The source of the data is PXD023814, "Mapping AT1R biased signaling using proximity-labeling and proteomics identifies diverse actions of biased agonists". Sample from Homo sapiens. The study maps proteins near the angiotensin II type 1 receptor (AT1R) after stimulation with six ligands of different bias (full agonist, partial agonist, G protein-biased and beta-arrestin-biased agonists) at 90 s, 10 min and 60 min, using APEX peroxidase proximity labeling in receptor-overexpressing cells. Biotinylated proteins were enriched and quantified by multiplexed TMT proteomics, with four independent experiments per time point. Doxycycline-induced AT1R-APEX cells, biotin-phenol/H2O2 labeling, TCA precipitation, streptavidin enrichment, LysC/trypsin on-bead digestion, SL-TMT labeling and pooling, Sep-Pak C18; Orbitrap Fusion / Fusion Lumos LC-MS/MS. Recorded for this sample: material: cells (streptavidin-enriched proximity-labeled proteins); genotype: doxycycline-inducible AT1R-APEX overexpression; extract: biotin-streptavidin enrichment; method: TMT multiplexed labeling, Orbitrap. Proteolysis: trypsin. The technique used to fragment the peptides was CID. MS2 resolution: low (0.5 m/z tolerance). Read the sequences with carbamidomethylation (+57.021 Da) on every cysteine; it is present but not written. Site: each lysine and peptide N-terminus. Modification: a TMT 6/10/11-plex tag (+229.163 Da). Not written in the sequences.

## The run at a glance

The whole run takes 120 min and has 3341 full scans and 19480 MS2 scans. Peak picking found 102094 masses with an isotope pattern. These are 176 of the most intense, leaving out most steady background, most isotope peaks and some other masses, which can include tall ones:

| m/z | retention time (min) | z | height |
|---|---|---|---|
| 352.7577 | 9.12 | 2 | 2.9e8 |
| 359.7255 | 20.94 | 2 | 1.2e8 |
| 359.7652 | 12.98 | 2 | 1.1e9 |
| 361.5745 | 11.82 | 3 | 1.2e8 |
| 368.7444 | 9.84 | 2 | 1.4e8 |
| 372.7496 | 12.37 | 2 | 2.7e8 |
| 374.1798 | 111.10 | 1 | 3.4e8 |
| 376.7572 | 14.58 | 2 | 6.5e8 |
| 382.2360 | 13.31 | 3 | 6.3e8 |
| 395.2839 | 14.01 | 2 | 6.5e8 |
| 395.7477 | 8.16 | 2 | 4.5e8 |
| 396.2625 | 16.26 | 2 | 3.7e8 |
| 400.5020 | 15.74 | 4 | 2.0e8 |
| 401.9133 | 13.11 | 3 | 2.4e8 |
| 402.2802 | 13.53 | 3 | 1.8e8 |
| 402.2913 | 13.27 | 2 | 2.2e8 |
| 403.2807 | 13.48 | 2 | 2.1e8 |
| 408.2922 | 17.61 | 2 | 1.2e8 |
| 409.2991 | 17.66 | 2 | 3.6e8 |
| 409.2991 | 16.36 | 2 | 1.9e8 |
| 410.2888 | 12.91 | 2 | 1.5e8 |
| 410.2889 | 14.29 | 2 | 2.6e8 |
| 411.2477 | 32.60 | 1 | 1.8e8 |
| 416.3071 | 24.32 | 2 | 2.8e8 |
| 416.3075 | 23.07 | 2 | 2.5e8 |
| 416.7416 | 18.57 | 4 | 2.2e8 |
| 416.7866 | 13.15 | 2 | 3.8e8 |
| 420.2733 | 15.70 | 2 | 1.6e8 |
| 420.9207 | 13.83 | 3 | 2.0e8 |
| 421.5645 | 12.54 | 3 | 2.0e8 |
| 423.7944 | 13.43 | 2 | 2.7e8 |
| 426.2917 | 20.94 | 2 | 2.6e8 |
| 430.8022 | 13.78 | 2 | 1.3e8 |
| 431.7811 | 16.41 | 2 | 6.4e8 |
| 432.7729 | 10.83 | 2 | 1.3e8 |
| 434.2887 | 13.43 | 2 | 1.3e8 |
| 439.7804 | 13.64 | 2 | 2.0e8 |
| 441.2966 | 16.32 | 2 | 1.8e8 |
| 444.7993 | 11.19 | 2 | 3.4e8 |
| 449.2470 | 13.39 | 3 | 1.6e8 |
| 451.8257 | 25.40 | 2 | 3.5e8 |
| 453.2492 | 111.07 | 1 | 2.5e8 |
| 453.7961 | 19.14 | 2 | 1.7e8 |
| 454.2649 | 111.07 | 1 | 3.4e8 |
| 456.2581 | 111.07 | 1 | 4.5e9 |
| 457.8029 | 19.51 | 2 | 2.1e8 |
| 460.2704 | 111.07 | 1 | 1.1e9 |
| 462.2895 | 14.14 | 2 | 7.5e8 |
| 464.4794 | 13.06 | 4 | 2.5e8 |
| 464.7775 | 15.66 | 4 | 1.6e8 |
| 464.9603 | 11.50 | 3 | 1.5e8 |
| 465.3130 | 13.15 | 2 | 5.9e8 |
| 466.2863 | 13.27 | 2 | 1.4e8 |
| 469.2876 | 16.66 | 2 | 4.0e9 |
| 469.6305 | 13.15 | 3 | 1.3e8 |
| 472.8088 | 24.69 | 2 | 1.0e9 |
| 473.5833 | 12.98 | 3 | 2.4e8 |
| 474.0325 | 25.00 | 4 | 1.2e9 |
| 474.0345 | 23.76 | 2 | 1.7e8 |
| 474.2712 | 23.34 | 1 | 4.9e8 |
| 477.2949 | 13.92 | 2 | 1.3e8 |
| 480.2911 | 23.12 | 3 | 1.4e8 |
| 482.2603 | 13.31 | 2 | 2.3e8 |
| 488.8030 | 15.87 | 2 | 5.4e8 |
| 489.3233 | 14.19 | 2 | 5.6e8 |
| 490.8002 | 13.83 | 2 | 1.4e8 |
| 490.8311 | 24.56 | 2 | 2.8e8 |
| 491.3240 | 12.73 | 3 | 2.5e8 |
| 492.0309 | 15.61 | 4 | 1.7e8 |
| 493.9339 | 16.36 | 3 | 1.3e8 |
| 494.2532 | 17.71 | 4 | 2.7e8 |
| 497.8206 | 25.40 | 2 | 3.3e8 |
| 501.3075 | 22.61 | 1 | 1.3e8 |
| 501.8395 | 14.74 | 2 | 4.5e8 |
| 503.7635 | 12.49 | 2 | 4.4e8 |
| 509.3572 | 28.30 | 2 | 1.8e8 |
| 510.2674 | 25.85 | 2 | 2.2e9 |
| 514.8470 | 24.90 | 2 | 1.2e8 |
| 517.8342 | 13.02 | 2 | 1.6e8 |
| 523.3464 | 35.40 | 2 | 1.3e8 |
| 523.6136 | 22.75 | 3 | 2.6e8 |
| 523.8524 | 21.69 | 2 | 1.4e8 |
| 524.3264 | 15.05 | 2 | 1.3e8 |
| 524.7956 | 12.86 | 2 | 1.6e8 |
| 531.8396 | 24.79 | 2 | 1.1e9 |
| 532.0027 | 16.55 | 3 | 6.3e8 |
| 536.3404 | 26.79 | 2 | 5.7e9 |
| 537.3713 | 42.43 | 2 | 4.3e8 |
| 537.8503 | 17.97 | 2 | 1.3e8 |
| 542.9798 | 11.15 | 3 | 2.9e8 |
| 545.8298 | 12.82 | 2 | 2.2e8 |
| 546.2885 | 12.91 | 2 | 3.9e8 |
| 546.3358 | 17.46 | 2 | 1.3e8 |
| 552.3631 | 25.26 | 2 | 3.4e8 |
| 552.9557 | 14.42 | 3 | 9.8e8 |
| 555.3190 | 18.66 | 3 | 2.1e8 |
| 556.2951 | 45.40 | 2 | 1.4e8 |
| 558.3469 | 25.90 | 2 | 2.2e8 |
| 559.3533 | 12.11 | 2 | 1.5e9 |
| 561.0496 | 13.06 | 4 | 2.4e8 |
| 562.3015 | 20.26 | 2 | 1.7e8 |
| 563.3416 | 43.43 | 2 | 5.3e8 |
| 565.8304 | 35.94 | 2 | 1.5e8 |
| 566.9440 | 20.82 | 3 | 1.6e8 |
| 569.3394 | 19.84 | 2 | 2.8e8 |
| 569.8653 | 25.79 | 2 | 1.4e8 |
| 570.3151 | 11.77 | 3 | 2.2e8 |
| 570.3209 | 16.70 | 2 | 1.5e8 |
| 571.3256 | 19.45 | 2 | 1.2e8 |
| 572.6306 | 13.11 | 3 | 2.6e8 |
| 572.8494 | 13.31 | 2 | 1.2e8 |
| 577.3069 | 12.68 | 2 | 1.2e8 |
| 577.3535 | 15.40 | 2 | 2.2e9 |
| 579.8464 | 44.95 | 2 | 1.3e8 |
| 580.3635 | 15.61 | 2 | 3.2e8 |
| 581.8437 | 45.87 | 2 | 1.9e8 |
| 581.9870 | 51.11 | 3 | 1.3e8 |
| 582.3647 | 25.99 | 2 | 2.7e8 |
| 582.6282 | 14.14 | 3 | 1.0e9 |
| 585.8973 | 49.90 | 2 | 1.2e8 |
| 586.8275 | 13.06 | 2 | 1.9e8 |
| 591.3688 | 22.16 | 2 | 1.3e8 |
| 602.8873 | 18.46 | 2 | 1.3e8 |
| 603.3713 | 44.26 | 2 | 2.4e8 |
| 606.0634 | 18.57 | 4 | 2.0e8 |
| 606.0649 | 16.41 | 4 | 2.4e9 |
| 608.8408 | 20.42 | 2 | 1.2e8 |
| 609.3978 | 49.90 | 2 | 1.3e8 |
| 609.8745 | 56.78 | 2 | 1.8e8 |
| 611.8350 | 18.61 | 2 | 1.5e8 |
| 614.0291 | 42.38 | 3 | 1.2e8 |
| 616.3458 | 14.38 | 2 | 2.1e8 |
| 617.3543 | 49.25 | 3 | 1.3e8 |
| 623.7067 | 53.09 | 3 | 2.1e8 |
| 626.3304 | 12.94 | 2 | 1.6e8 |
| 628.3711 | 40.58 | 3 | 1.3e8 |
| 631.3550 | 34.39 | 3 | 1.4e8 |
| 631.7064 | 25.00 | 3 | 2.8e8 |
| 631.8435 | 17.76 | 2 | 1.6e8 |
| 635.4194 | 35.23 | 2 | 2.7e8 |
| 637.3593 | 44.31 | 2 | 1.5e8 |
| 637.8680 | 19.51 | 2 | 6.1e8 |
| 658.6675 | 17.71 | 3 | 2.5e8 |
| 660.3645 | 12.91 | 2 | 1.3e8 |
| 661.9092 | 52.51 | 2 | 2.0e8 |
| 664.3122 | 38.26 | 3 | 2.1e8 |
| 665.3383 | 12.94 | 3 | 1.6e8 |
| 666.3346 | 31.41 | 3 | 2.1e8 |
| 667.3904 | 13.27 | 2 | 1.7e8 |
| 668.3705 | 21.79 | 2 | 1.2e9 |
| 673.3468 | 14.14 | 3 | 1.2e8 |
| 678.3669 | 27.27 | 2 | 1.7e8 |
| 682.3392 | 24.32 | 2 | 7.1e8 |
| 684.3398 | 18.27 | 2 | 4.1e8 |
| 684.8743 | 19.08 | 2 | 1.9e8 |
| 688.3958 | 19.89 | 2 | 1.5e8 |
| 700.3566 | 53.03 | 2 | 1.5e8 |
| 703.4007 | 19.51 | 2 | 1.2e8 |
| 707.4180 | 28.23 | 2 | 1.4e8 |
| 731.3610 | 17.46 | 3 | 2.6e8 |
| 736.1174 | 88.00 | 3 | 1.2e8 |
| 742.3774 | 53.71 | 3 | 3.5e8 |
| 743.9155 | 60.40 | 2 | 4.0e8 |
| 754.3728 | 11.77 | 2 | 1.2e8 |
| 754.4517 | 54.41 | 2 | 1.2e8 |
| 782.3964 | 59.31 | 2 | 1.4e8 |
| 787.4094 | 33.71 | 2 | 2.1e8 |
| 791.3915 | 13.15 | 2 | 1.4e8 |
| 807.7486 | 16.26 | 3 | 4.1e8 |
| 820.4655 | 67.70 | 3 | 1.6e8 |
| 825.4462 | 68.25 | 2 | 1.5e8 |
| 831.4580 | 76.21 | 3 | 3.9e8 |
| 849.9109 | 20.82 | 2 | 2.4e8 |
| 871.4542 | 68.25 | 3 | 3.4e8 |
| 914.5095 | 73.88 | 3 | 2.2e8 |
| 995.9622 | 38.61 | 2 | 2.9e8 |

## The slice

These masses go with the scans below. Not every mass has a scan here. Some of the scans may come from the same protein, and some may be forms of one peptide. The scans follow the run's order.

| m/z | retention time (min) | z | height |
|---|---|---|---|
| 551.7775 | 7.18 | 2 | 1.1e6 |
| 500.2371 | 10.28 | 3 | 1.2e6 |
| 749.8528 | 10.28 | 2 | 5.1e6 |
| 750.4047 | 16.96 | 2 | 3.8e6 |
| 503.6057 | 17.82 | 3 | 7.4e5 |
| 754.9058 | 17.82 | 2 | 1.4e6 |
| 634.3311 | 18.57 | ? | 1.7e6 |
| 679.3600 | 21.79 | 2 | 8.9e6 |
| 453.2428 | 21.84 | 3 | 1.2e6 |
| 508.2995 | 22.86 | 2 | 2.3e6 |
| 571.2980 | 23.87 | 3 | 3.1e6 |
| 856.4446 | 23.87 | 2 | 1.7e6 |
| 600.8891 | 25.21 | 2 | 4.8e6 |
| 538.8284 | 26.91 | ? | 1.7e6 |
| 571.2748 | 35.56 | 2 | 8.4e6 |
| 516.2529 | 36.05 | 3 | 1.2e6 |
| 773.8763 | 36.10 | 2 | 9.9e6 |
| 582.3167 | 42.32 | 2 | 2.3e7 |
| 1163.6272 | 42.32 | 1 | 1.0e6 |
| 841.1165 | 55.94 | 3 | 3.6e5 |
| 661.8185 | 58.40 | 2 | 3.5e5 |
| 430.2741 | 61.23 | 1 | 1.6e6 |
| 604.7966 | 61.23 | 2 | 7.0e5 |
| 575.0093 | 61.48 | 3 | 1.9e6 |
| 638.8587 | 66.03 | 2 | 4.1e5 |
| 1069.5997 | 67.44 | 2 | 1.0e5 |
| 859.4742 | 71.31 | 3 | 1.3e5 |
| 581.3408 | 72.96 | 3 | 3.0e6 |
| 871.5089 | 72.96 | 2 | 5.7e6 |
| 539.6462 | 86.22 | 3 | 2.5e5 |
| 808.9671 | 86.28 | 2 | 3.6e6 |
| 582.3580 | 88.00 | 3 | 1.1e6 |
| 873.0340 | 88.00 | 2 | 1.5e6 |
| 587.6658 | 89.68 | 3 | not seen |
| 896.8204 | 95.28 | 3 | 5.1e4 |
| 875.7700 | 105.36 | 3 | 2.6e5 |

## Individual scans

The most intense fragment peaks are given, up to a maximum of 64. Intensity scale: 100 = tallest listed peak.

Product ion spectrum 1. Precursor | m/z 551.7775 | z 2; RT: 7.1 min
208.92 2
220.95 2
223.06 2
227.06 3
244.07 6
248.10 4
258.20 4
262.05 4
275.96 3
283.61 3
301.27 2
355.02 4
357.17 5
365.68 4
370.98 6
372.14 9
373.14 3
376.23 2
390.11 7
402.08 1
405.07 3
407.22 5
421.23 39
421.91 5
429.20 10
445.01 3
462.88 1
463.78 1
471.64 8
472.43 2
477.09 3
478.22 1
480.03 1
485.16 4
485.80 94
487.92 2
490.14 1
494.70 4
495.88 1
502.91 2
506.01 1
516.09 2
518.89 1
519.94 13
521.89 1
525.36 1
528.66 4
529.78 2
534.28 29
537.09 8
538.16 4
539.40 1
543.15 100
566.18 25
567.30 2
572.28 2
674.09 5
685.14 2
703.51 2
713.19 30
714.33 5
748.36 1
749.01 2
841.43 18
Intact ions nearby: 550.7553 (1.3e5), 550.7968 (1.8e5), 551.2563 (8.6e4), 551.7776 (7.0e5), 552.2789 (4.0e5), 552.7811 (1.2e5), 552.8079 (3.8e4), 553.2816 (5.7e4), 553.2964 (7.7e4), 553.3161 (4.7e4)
Peak labels:
244.07	y2-H2O
262.05	y2
372.14	y3-H2O
390.11	y3
421.23	b5++
429.20	b2
485.80	b6++
519.94	y4-NH3
537.09	y4
566.18	b3
567.30	b3 isotope
674.09	y5
713.19	b4
714.33	b4 isotope
841.43	b5
Best candidate: AQHFQEN (confidence 0.99)

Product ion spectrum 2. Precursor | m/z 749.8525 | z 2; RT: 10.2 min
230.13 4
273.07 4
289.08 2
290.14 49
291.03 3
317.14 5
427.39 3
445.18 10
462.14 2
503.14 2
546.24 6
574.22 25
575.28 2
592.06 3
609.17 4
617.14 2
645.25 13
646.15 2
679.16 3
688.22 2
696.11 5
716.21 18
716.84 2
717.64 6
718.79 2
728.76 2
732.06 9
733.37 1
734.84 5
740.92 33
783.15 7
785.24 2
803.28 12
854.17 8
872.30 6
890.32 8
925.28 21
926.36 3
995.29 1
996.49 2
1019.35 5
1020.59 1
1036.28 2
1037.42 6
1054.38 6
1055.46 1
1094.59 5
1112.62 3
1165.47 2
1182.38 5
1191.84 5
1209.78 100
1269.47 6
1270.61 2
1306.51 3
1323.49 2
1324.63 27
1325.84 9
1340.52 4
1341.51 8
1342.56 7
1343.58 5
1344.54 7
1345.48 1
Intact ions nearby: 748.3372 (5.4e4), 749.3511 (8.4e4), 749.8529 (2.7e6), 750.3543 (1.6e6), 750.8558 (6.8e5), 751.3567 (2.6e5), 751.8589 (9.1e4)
Peak labels:
273.07	y2-NH3
289.08	a1
290.14	y2
317.14	b1
445.18	b2
462.14	y4
546.24	a3
574.22	b3
575.28	b3 isotope
609.17	y5
645.25	b4
646.15	b4 isotope
679.16	y6-NH3
688.22	a5
696.11	y6
716.21	b5
740.92	prec-H2O++
783.15	y7
785.24	b6-H2O
803.28	b6
854.17	y8
872.30	b7-H2O
890.32	b7
925.28	y9
926.36	y9 isotope
1019.35	b8-H2O
1037.42	b8
1054.38	y10
1055.46	y10 isotope
1094.59	b9
1165.47	y11-NH3
1182.38	y11
1306.51	b11-H2O
1324.63	b11
Best candidate: SQEAASSFGDDR (confidence 0.99)

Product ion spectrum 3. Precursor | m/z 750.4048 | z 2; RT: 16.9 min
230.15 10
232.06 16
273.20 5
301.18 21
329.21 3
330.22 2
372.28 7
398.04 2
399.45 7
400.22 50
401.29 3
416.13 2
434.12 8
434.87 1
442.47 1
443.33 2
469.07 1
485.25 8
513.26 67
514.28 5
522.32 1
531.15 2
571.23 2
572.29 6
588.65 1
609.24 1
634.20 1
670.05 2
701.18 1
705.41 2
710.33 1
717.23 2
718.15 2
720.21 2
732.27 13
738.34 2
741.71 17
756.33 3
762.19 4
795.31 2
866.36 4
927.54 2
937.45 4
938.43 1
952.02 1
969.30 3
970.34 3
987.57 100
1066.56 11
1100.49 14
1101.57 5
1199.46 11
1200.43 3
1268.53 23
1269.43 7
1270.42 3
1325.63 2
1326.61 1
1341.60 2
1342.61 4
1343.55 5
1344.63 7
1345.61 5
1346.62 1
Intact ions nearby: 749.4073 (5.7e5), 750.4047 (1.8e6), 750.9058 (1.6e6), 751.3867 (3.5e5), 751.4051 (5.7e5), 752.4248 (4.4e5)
Peak labels:
232.06	y2
273.20	a1
301.18	b1
329.21	y3-H2O
372.28	a2
400.22	b2
401.29	b2 isotope
416.13	y4-H2O
434.12	y4
485.25	a3
513.26	b3
514.28	b3 isotope
738.34	b5
762.19	y8
795.31	b6
866.36	b7
937.45	b8
938.43	b8 isotope
969.30	y10-H2O
987.57	y10
1066.56	b9
1100.49	y11
1101.57	y11 isotope
1199.46	y12
1200.43	y12 isotope
1268.53	b11
1269.43	b11 isotope
1325.63	b12
1326.61	b12 isotope
Best candidate: AVIPQGAAESDGR (confidence 0.99)

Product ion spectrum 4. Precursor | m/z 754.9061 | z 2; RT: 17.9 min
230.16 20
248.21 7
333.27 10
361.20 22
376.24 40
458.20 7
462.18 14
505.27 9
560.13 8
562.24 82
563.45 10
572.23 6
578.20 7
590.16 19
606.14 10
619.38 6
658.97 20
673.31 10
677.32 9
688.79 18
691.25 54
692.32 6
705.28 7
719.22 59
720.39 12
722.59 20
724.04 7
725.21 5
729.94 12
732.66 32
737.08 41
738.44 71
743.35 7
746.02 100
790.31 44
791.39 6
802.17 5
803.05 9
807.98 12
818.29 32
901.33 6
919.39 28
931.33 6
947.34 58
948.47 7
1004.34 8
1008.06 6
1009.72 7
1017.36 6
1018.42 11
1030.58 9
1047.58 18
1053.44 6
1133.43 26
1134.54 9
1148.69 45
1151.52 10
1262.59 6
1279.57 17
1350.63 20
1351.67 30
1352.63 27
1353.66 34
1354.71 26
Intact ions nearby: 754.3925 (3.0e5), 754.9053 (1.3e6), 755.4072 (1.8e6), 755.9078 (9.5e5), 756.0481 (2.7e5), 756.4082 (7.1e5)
Peak labels:
361.20	b1
376.24	y1
462.18	b2
505.27	y2
562.24	y3 or a3
572.23	b3-H2O
590.16	b3
673.31	y4-H2O
691.25	y4
692.32	y4 isotope
719.22	b4
720.39	b4 isotope
746.02	prec-H2O++
790.31	y5
791.39	y5 isotope
818.29	b5
901.33	y6-H2O
919.39	y6
947.34	b6
948.47	b6 isotope
1004.34	b7
1047.58	y7
1133.43	b8
1134.54	b8 isotope
1148.69	y8
Best candidate: MTQEVEGEK (confidence 0.99)

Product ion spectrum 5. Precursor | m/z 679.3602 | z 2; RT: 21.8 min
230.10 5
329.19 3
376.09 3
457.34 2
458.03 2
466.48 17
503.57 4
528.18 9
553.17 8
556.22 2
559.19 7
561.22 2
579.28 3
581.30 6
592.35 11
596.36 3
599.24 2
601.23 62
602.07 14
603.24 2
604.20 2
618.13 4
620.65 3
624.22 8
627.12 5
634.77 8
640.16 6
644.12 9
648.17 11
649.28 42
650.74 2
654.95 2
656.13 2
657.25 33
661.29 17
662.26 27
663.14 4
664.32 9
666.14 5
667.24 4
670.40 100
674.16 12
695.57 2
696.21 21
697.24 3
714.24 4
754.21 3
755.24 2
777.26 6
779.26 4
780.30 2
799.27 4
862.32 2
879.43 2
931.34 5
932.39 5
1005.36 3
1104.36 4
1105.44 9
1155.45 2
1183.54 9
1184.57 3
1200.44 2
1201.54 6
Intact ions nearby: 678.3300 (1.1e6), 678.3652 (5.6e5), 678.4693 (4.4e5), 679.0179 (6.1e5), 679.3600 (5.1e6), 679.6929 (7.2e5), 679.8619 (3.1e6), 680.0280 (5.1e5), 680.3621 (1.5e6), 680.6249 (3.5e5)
Peak labels:
329.19	b1
553.17	a3
561.22	y5
581.30	b3
662.26	y6
663.14	y6 isotope
670.40	prec-H2O++
696.21	b4
697.24	b4 isotope
777.26	y7
779.26	b5-H2O
780.30	b5-H2O isotope
1183.54	b9
1184.57	b9 isotope
Best candidate: VTEDTSSVLR and a sodium ion in place of a proton (+21.982 Da), position not fixed by the fragments (confidence 0.90)

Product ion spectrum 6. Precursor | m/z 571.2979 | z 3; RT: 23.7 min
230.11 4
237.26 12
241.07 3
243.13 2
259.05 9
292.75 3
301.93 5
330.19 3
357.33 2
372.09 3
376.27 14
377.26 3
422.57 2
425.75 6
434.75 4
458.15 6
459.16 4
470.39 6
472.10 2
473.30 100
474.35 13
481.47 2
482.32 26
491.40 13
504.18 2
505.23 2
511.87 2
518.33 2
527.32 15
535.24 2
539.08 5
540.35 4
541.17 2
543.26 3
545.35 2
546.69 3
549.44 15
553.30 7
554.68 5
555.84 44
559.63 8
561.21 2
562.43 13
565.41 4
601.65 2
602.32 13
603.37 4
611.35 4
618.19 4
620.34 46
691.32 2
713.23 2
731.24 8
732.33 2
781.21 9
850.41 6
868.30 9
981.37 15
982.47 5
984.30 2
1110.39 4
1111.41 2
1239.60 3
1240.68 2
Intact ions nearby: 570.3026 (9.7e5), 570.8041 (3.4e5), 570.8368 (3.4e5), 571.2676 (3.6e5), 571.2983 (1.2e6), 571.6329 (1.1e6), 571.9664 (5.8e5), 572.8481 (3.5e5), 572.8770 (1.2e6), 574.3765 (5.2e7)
Peak labels:
237.26	y2++
376.27	y1
377.26	y1 isotope
425.75	b6-H2O++
434.75	b6++
473.30	y2
474.35	y2 isotope
482.32	b7-H2O++
491.40	b7++
546.69	b8-H2O++
555.84	b8++
602.32	y3
603.37	y3 isotope
618.19	b4
781.21	b5
868.30	b6
981.37	b7
982.47	b7 isotope
1110.39	b8
1111.41	b8 isotope
1239.60	b9
1240.68	b9 isotope
Best candidate: DEGSYSLEEPK (confidence 0.98)

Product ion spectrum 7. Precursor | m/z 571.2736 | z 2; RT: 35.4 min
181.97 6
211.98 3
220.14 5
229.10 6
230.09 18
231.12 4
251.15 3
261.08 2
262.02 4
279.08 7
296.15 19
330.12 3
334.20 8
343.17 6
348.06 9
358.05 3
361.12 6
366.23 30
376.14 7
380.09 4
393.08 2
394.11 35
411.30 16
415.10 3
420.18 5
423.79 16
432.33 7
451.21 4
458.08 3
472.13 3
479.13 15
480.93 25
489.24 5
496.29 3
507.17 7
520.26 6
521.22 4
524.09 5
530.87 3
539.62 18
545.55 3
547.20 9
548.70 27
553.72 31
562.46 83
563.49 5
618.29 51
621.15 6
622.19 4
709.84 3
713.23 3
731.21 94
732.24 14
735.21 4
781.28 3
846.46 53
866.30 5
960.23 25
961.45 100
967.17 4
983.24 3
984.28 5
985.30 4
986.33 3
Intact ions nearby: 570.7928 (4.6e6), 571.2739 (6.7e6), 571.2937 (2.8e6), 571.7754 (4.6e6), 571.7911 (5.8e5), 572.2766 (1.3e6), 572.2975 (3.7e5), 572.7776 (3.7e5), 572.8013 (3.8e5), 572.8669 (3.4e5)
Peak labels:
181.97	y1
279.08	y2-NH3
296.15	y2
361.12	b1
393.08	y3-H2O
394.11	y3-NH3
411.30	y3
432.33	b2
507.17	y4-NH3
524.09	y4
547.20	b3
562.46	prec-H2O++
618.29	b4
731.21	b5
732.24	b5 isotope
781.28	y7
846.46	b6
960.23	b7
Best candidate: MADALDNY (confidence 0.99)

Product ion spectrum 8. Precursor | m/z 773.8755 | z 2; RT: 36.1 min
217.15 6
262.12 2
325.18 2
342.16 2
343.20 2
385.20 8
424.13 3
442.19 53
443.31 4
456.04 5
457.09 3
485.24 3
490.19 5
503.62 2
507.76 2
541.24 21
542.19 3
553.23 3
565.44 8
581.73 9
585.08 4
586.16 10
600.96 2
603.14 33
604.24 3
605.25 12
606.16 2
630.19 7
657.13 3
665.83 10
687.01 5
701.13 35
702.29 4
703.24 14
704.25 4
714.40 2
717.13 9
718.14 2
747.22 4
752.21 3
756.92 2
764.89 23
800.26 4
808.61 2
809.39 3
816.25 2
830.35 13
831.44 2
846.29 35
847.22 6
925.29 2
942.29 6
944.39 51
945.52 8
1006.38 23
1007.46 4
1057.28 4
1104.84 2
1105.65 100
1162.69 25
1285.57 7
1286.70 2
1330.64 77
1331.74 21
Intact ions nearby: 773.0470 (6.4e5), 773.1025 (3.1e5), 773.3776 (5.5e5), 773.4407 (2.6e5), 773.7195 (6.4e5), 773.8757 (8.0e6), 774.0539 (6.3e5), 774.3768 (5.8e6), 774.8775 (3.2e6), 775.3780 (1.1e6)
Peak labels:
217.15	y2
385.20	y4
424.13	y5-H2O
442.19	y5
443.31	y5 isotope
541.24	y6
542.19	y6 isotope
701.13	y7
702.29	y7 isotope
747.22	b5
764.89	prec-H2O++
800.26	y8
846.29	b6
847.22	b6 isotope
1006.38	b7
1007.46	b7 isotope
1105.65	b8
1162.69	b9
1330.64	b11
1331.74	b11 isotope
Best candidate: MADEAVCVGPAPT (confidence 0.99)

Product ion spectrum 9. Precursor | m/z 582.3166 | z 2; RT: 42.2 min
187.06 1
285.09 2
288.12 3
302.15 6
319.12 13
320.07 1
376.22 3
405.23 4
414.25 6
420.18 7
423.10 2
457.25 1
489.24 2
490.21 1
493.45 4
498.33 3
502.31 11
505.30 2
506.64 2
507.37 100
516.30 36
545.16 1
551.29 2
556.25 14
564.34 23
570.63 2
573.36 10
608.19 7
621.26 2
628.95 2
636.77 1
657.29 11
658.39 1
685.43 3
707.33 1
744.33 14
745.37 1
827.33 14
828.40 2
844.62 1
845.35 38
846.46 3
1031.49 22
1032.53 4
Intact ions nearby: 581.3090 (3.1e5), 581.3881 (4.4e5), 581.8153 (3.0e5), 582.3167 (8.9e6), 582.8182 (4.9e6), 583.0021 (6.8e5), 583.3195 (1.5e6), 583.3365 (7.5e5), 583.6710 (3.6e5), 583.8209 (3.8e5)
Peak labels:
302.15	y2-NH3
319.12	y2
420.18	y3
457.25	b2
507.37	y4
556.25	b3
573.36	prec-H2O++
608.19	y5
657.29	b4
658.39	b4 isotope
744.33	b5
745.37	b5 isotope
827.33	b6-H2O
845.35	b6
846.46	b6 isotope
1031.49	b7
1032.53	b7 isotope
Best candidate: LNVTSTWN (confidence 0.99)

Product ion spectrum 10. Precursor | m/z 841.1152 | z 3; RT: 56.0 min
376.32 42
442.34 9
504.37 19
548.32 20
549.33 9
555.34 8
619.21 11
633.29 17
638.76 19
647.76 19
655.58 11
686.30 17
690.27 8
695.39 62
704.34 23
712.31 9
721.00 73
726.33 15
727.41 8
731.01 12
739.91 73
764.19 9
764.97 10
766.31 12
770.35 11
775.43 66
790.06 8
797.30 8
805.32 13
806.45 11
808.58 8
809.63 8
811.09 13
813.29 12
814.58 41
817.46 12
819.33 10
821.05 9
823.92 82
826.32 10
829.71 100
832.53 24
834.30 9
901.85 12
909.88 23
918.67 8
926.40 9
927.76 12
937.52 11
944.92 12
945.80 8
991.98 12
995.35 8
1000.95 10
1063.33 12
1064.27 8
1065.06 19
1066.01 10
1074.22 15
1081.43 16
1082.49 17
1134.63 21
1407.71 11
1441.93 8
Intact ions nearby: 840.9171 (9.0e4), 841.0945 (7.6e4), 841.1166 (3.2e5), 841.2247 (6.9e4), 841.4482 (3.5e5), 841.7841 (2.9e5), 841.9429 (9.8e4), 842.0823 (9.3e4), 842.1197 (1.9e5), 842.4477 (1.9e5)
Peak labels:
376.32	y1
442.34	b2
504.37	y2
555.34	b3
633.29	y3
655.58	b11-H2O++
721.00	b12++
726.33	b5
727.41	b5 isotope
770.35	y11++
834.30	y5
901.85	b15++
926.40	b7
944.92	b16++
1081.43	y7
Best candidate: LVLGNLSGTDQLSCNSEQK (confidence 0.99)

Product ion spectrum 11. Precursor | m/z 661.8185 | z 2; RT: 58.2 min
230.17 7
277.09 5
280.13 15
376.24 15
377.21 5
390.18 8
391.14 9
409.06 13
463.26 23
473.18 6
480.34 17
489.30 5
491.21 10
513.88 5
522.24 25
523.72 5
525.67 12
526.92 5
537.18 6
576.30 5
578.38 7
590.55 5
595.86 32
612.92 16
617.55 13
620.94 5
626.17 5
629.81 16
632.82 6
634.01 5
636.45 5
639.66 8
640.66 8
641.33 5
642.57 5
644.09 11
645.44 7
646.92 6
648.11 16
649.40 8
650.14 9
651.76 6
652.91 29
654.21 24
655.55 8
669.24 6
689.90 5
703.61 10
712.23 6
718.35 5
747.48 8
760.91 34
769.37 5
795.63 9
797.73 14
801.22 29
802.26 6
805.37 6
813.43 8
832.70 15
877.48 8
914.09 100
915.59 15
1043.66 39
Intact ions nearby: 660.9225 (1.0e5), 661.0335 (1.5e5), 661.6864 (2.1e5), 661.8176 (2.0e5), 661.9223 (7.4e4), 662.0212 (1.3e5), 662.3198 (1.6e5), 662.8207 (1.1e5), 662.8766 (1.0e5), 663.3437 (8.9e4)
Peak labels:
280.13	y2
391.14	y3-H2O
409.06	y3
463.26	a2
473.18	b2-H2O
491.21	b2
522.24	y4
626.17	a3
636.45	b3-H2O
652.91	prec-H2O++
654.21	b3
669.24	y5
801.22	b4
802.26	b4 isotope
1043.66	b6
Best candidate: NFYFLEM(ox)N (confidence 0.98)

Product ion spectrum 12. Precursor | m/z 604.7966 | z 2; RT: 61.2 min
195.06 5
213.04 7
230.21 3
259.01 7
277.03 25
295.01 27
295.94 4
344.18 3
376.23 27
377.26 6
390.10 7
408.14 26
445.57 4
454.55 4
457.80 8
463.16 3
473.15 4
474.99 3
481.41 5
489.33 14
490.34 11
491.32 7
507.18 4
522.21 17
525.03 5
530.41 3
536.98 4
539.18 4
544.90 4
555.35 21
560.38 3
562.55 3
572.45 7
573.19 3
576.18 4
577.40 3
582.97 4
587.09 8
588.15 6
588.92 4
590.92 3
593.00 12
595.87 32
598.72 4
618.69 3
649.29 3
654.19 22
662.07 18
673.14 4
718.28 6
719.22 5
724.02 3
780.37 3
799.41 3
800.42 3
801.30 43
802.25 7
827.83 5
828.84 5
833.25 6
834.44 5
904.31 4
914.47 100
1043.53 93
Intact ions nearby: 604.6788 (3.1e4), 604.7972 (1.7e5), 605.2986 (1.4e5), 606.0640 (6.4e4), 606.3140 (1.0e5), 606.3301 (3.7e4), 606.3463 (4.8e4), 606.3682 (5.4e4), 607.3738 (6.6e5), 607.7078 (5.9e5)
Against scan 11, this peptide measures about 114.04 Da lighter. Recurring here: scan 11's b3, b4 and b6. Moved by the same mass: scan 11's y3 to 295.01 (y2 here), y4 to 408.14 (y3 here), y5 to 555.35 (y4 here).
Peak labels:
277.03	y2-H2O
295.01	y2
344.18	b1
390.10	y3-H2O
408.14	y3
463.16	a2
473.15	b2-H2O
555.35	y4
595.87	prec-H2O++
654.19	b3
718.28	y5
801.30	b4
802.25	b4 isotope
914.47	b5
1043.53	b6
Best candidate: NFYFLEM(ox) (confidence 0.99)

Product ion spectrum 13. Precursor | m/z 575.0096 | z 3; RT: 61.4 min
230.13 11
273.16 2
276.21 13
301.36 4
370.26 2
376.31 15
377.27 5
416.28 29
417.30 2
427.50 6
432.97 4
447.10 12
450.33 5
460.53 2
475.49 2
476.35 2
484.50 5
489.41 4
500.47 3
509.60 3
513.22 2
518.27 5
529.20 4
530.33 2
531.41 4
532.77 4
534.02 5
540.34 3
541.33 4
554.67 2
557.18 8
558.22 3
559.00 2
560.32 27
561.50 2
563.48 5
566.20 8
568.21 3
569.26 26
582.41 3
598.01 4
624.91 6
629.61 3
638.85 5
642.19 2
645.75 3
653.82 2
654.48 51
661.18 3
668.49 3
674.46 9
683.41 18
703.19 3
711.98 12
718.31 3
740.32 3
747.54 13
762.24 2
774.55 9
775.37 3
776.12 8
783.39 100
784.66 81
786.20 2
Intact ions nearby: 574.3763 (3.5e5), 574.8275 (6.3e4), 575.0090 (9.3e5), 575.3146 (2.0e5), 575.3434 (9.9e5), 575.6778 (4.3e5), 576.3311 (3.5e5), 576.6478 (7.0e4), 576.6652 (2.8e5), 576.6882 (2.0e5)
Peak labels: no assignments
Best candidate: unassigned

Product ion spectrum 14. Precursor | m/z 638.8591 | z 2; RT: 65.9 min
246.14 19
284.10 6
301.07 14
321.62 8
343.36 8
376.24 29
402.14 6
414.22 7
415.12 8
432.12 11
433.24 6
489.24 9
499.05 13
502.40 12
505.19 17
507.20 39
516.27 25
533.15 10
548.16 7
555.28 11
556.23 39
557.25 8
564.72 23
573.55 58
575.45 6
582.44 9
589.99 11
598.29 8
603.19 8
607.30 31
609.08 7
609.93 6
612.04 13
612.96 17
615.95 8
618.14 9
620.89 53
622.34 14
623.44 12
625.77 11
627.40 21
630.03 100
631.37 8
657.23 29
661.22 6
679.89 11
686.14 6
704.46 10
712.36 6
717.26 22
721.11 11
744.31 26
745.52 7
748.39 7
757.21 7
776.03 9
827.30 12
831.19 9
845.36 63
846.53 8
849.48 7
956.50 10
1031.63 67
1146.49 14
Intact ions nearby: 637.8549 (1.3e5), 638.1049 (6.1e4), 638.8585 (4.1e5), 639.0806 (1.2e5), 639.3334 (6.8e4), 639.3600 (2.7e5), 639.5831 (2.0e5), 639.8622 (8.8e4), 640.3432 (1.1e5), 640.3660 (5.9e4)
Against scan 9, this peptide measures about 113.09 Da heavier. Recurring here: scan 9's b3, b4, b5, b6 and b7. Moved by the same mass: that scan's y2 to 432.12 (y3 here), y3 to 533.15 (y4 here), y5 to 721.11 (y6 here).
Peak labels:
246.14	y2
415.12	y3-NH3
432.12	y3
533.15	y4
556.23	b3
557.25	b3 isotope
603.19	y5-NH3
630.03	prec-H2O++
657.23	b4
721.11	y6
744.31	b5
827.30	b6-H2O
845.36	b6
846.53	b6 isotope
1031.63	b7
Best candidate: LNVTSTWNL (confidence 0.99)

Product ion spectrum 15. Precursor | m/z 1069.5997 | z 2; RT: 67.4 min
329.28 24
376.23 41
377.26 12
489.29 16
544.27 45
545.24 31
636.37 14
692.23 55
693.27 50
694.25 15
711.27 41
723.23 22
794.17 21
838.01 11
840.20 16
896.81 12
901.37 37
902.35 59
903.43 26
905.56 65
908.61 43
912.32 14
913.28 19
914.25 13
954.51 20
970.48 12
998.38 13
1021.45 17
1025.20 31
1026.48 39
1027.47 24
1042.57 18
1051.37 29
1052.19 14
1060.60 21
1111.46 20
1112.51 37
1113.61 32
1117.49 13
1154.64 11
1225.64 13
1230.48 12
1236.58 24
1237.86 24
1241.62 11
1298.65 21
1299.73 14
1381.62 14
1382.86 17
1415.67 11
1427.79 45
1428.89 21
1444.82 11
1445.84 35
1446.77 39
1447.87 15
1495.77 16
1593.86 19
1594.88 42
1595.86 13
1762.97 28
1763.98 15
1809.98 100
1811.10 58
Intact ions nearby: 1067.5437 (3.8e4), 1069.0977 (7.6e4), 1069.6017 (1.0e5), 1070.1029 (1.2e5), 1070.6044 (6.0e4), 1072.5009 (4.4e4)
Peak labels:
329.28	b1
376.23	y1
377.26	y1 isotope
489.29	y2
636.37	y3
711.27	b5
905.56	y15++
908.61	y6
954.51	b8
1060.60	prec-H2O++
1117.49	b9
1241.62	y9
1298.65	y10
1299.73	y10 isotope
1415.67	b12
1427.79	y11
1428.89	y11 isotope
1762.97	b15
1763.98	b15 isotope
1809.98	y15
1811.10	y15 isotope
Best candidate: VPLGDEGGYINASFIK (confidence 0.99)

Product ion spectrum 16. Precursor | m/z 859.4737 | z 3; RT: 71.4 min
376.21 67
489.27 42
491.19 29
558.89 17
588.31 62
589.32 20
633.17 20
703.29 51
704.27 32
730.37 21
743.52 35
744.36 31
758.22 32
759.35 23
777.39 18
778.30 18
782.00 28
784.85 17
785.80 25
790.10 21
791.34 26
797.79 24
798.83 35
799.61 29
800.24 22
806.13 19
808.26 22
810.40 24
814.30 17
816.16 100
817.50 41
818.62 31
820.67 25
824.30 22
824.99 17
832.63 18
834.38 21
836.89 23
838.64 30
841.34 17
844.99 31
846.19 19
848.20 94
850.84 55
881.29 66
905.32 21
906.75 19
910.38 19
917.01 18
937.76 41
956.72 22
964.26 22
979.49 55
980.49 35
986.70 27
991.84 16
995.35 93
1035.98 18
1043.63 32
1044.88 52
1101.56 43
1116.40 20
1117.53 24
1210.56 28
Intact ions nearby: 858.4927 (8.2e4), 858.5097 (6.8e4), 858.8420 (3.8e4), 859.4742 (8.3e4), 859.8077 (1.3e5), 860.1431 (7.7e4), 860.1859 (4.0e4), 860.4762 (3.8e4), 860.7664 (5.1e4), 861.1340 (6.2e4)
Peak labels:
376.21	y1
489.27	y2
491.19	b2
558.89	y7++
588.31	y3
589.32	y3 isotope
703.29	y4
730.37	a5
758.22	b5
836.89	y12++
881.29	b13++
905.32	b6
910.38	y13++
937.76	b14++
979.49	y6
980.49	y6 isotope
995.35	b15++ or y15++
1043.63	y16++
1044.88	b16++
1101.56	b17++
1117.53	y17++
Best candidate: NFPGIFGNQQQHYLDVIK (confidence 0.99)

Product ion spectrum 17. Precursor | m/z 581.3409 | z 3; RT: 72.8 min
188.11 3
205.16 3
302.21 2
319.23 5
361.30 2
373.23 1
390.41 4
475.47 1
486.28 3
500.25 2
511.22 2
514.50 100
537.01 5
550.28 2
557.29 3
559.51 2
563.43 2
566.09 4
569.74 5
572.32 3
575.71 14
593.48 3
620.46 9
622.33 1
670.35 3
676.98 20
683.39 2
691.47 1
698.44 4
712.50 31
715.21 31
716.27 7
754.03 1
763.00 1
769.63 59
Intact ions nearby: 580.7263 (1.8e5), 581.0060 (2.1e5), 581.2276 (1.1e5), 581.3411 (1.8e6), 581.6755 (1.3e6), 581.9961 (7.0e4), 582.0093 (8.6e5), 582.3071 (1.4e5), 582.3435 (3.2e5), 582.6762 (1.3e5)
Peak labels:
205.16	y1
302.21	y2-NH3
319.23	y2
486.28	y4-NH3
514.50	b5++
537.01	y7++
557.29	b3
575.71	prec-H2O+++
593.48	y8++
620.46	b7++
670.35	b4
676.98	b8++
712.50	b9++
715.21	y6
716.27	y6 isotope
769.63	b10++
Best candidate: MPVIKPDIANW (confidence 0.99)

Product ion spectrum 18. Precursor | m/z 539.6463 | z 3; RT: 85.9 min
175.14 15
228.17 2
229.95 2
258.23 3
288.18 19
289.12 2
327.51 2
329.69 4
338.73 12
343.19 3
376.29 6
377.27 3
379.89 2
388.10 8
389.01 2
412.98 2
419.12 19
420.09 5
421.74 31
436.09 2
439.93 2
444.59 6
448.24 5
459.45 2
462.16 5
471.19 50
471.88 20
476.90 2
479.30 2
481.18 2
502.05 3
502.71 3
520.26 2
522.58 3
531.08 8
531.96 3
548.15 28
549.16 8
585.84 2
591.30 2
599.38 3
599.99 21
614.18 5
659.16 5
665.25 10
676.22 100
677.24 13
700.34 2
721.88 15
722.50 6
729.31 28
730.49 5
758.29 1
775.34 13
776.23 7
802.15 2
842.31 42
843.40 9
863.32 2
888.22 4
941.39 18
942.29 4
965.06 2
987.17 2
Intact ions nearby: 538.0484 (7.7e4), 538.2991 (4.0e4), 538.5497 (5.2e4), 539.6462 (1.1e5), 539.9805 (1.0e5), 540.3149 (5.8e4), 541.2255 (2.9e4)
Peak labels:
175.14	y1
288.18	y2
338.73	y5++
343.19	b1
388.10	y6++
419.12	y3
420.09	y3 isotope
421.74	b6++
444.59	y7++
471.19	b7++
531.08	y4-NH3
531.96	y4-NH3 isotope
548.15	y4
549.16	y4 isotope
599.99	b9++
614.18	b4
665.25	b10++
676.22	y5
677.24	y5 isotope
721.88	b11++
729.31	b5
730.49	b5 isotope
775.34	y6
776.23	y6 isotope
842.31	b6
843.40	b6 isotope
941.39	b7
942.29	b7 isotope
Best candidate: ITGLDLVQEMIR (confidence 0.99)

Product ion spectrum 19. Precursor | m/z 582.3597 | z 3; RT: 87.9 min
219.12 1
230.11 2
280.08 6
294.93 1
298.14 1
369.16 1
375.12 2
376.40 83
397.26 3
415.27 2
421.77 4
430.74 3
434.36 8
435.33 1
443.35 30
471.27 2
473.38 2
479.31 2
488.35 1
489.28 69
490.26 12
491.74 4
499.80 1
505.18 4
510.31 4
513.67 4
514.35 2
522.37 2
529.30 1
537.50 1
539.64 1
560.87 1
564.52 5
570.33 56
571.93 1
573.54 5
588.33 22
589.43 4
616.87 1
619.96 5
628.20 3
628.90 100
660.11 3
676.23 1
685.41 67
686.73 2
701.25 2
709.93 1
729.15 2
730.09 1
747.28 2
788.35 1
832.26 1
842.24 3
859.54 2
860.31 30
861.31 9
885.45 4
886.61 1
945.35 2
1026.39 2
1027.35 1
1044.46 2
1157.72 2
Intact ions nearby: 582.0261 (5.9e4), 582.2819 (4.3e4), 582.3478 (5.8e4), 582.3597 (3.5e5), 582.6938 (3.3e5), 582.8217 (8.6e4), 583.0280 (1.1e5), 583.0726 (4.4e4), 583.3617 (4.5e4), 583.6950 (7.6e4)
Peak labels:
376.40	y1
421.77	b6-H2O++
430.74	b6++
434.36	y6-H2O++
443.35	y6++
471.27	y2-H2O
479.31	b7++
489.28	y2
490.26	y2 isotope
513.67	b8-H2O++
570.33	y3-H2O or b9-H2O++
588.33	y3
589.43	y3 isotope
619.96	b10-H2O++
628.90	b10++
660.11	b4
685.41	b11++
729.15	b5-H2O
730.09	b5-H2O isotope
747.28	b5
860.31	b6
861.31	b6 isotope
885.45	y6
886.61	y6 isotope
1157.72	b9
Best candidate: ALDMSLPSLVLK (confidence 0.99)

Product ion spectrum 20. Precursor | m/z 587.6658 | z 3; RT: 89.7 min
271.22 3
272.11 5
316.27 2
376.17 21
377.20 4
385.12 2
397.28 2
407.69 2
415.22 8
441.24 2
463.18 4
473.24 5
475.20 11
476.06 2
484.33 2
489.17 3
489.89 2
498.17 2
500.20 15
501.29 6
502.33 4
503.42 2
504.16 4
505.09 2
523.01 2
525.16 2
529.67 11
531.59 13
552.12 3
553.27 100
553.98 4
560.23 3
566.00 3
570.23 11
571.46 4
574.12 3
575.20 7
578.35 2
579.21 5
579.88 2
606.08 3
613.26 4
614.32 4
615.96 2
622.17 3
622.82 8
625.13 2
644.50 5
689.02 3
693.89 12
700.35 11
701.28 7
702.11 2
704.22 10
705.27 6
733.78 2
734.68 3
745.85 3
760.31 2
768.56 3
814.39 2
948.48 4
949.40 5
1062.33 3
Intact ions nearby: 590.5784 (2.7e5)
Peak labels:
272.11	y2
385.12	y3
475.20	b6++
500.20	y4
501.29	y4 isotope
529.67	y9++
531.59	b7++
613.26	y5
700.35	y6
704.22	b4
705.27	b4 isotope
948.48	b6
Best candidate: MTIEPFISLDLPR (confidence 0.90)

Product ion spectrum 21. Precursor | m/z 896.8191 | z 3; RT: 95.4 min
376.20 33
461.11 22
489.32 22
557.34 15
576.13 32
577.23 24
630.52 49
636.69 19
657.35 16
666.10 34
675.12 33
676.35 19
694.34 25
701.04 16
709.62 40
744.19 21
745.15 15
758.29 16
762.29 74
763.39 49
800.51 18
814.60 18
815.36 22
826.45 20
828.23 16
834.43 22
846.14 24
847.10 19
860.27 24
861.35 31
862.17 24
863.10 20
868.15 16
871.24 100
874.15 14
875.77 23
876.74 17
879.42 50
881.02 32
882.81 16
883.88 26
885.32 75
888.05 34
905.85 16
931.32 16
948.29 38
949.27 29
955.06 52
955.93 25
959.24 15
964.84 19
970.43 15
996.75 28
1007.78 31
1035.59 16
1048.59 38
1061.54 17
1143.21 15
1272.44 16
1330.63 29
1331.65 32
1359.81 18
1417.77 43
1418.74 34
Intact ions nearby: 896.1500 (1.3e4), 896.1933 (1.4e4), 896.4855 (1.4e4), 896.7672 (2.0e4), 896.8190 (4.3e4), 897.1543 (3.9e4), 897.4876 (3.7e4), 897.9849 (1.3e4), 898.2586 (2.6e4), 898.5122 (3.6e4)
Peak labels:
461.11	y4
557.34	b3
576.13	y5
636.69	y12++
675.12	y6
709.62	b11++
744.19	y7-H2O
758.29	b12++
762.29	y7
814.60	b13++
861.35	y8
871.24	b14++
931.32	y9-NH3
948.29	y9
949.27	y9 isotope
955.06	b16-H2O++
1007.78	b17++
1061.54	y10
1143.21	b20++
1330.63	b10
1417.77	b11
1418.74	b11 isotope
Best candidate: LN(deam)VTSTWNLASPLLSVSVDGTQR (confidence 0.85) or LNVTSTWN(deam)LASPLLSVSVDGTQR (confidence 0.10)
Same sequence; the site is what is uncertain.

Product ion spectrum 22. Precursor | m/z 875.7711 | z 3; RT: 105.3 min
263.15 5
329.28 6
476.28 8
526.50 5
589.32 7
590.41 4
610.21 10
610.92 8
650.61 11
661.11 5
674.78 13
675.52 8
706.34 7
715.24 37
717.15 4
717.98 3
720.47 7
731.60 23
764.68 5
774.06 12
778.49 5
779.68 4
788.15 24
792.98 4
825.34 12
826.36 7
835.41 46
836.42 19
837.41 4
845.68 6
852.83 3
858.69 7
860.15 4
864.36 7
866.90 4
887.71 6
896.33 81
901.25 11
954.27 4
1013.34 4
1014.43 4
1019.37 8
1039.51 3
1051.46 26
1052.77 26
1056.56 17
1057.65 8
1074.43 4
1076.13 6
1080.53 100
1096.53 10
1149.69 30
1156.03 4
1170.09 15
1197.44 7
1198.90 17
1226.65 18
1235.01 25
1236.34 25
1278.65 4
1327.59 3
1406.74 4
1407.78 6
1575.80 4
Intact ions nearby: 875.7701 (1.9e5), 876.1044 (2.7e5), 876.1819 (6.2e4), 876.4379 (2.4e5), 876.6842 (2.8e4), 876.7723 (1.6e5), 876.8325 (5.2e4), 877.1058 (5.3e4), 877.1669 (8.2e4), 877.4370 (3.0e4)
Peak labels:
329.28	b1
476.28	b2
526.50	y8++
589.32	b3
590.41	b3 isotope
674.78	b9++
715.24	y11++
720.47	b4
731.60	b10++
788.15	b11++
825.34	y6
826.36	y6 isotope
835.41	b5
896.33	y14++
901.25	b13++
954.27	y7
1019.37	y16++
1051.46	y8
1197.44	b8
Best candidate: VFIMDSCDELIPEYLNFIR, carrying a sodium ion in place of a proton (+21.982 Da) at an undetermined site (confidence 0.90)

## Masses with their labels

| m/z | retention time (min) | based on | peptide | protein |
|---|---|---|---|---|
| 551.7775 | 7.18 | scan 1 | AQHFQEN | PCCA |
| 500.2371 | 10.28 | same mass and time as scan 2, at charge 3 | SQEAASSFGDDR | PCCA |
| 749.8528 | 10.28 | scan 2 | SQEAASSFGDDR | PCCA |
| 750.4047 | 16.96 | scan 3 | AVIPQGAAESDGR | PTPN13 |
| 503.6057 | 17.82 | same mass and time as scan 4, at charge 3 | MTQEVEGEK | PTPN13 |
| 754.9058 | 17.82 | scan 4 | MTQEVEGEK | PTPN13 |
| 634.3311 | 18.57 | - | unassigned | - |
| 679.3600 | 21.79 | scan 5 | VTEDTSSVLR with a sodium ion in place of a proton (+21.982 Da) (unlocalised) | PCCA |
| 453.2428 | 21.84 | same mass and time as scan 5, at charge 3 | VTEDTSSVLR, carrying a sodium ion in place of a proton (+21.982 Da) at an undetermined site | PCCA |
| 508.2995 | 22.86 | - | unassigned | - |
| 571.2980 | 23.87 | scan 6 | DEGSYSLEEPK | SDC1 |
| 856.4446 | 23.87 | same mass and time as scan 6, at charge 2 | DEGSYSLEEPK | SDC1 |
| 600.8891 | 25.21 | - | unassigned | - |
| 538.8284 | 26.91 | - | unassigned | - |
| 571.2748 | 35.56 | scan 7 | MADALDNY | PCCA |
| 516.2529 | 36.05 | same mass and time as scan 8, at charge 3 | MADEAVCVGPAPT | PCCA |
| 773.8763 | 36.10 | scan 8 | MADEAVCVGPAPT | PCCA |
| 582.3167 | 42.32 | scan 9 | LNVTSTWN | PCCA |
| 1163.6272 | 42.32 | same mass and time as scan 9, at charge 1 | LNVTSTWN | PCCA |
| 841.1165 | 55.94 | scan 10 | LVLGNLSGTDQLSCNSEQK | PTPN13 |
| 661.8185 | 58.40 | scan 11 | NFYFLEM(ox)N | PCCA |
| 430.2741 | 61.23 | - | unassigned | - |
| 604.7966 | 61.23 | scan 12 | NFYFLEM(ox) | PCCA |
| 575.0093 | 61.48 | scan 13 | unassigned | - |
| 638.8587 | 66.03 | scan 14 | LNVTSTWNL | PCCA |
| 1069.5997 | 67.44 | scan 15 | VPLGDEGGYINASFIK | PTPN13 |
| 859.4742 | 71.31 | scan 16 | NFPGIFGNQQQHYLDVIK | IPO5 |
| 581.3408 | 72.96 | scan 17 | MPVIKPDIANW | PCCA |
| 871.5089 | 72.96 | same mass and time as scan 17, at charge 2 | MPVIKPDIANW | PCCA |
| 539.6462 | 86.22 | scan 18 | ITGLDLVQEMIR | PCCA |
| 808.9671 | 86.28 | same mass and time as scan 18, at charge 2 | ITGLDLVQEMIR | PCCA |
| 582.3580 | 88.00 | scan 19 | ALDMSLPSLVLK | PTPN13 |
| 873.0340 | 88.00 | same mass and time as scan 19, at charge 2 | ALDMSLPSLVLK | PTPN13 |
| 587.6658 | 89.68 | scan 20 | MTIEPFISLDLPR | PTPN13 |
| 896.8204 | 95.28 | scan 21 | LN(deam)VTSTWNLASPLLSVSVDGTQR (site uncertain) | PCCA |
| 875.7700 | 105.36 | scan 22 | VFIMDSCDELIPEYLNFIR + a sodium ion in place of a proton (+21.982 Da) (site open) | HSP90AB1 |

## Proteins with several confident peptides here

- Scans 1, 2, 5, 7, 8, 9, 11, 12, 14, 17, 18 and 21: 12 peptides of Propionyl-CoA carboxylase alpha chain, mitochondrial (PCCA, P05165). These scans cover residues 105-117, 246-257, 344-351, 364-375, 466-473, 540-546, 549-559, 590-612 and 654-663 of its 728 residues.
- Scans 3, 4, 10, 15, 19 and 20: 6 peptides of Tyrosine-protein phosphatase non-receptor type 13 (PTPN13, Q12923). These scans cover residues 175-193, 546-558, 1399-1411, 1950-1961, 2254-2269 and 2308-2316 of its 2485 residues.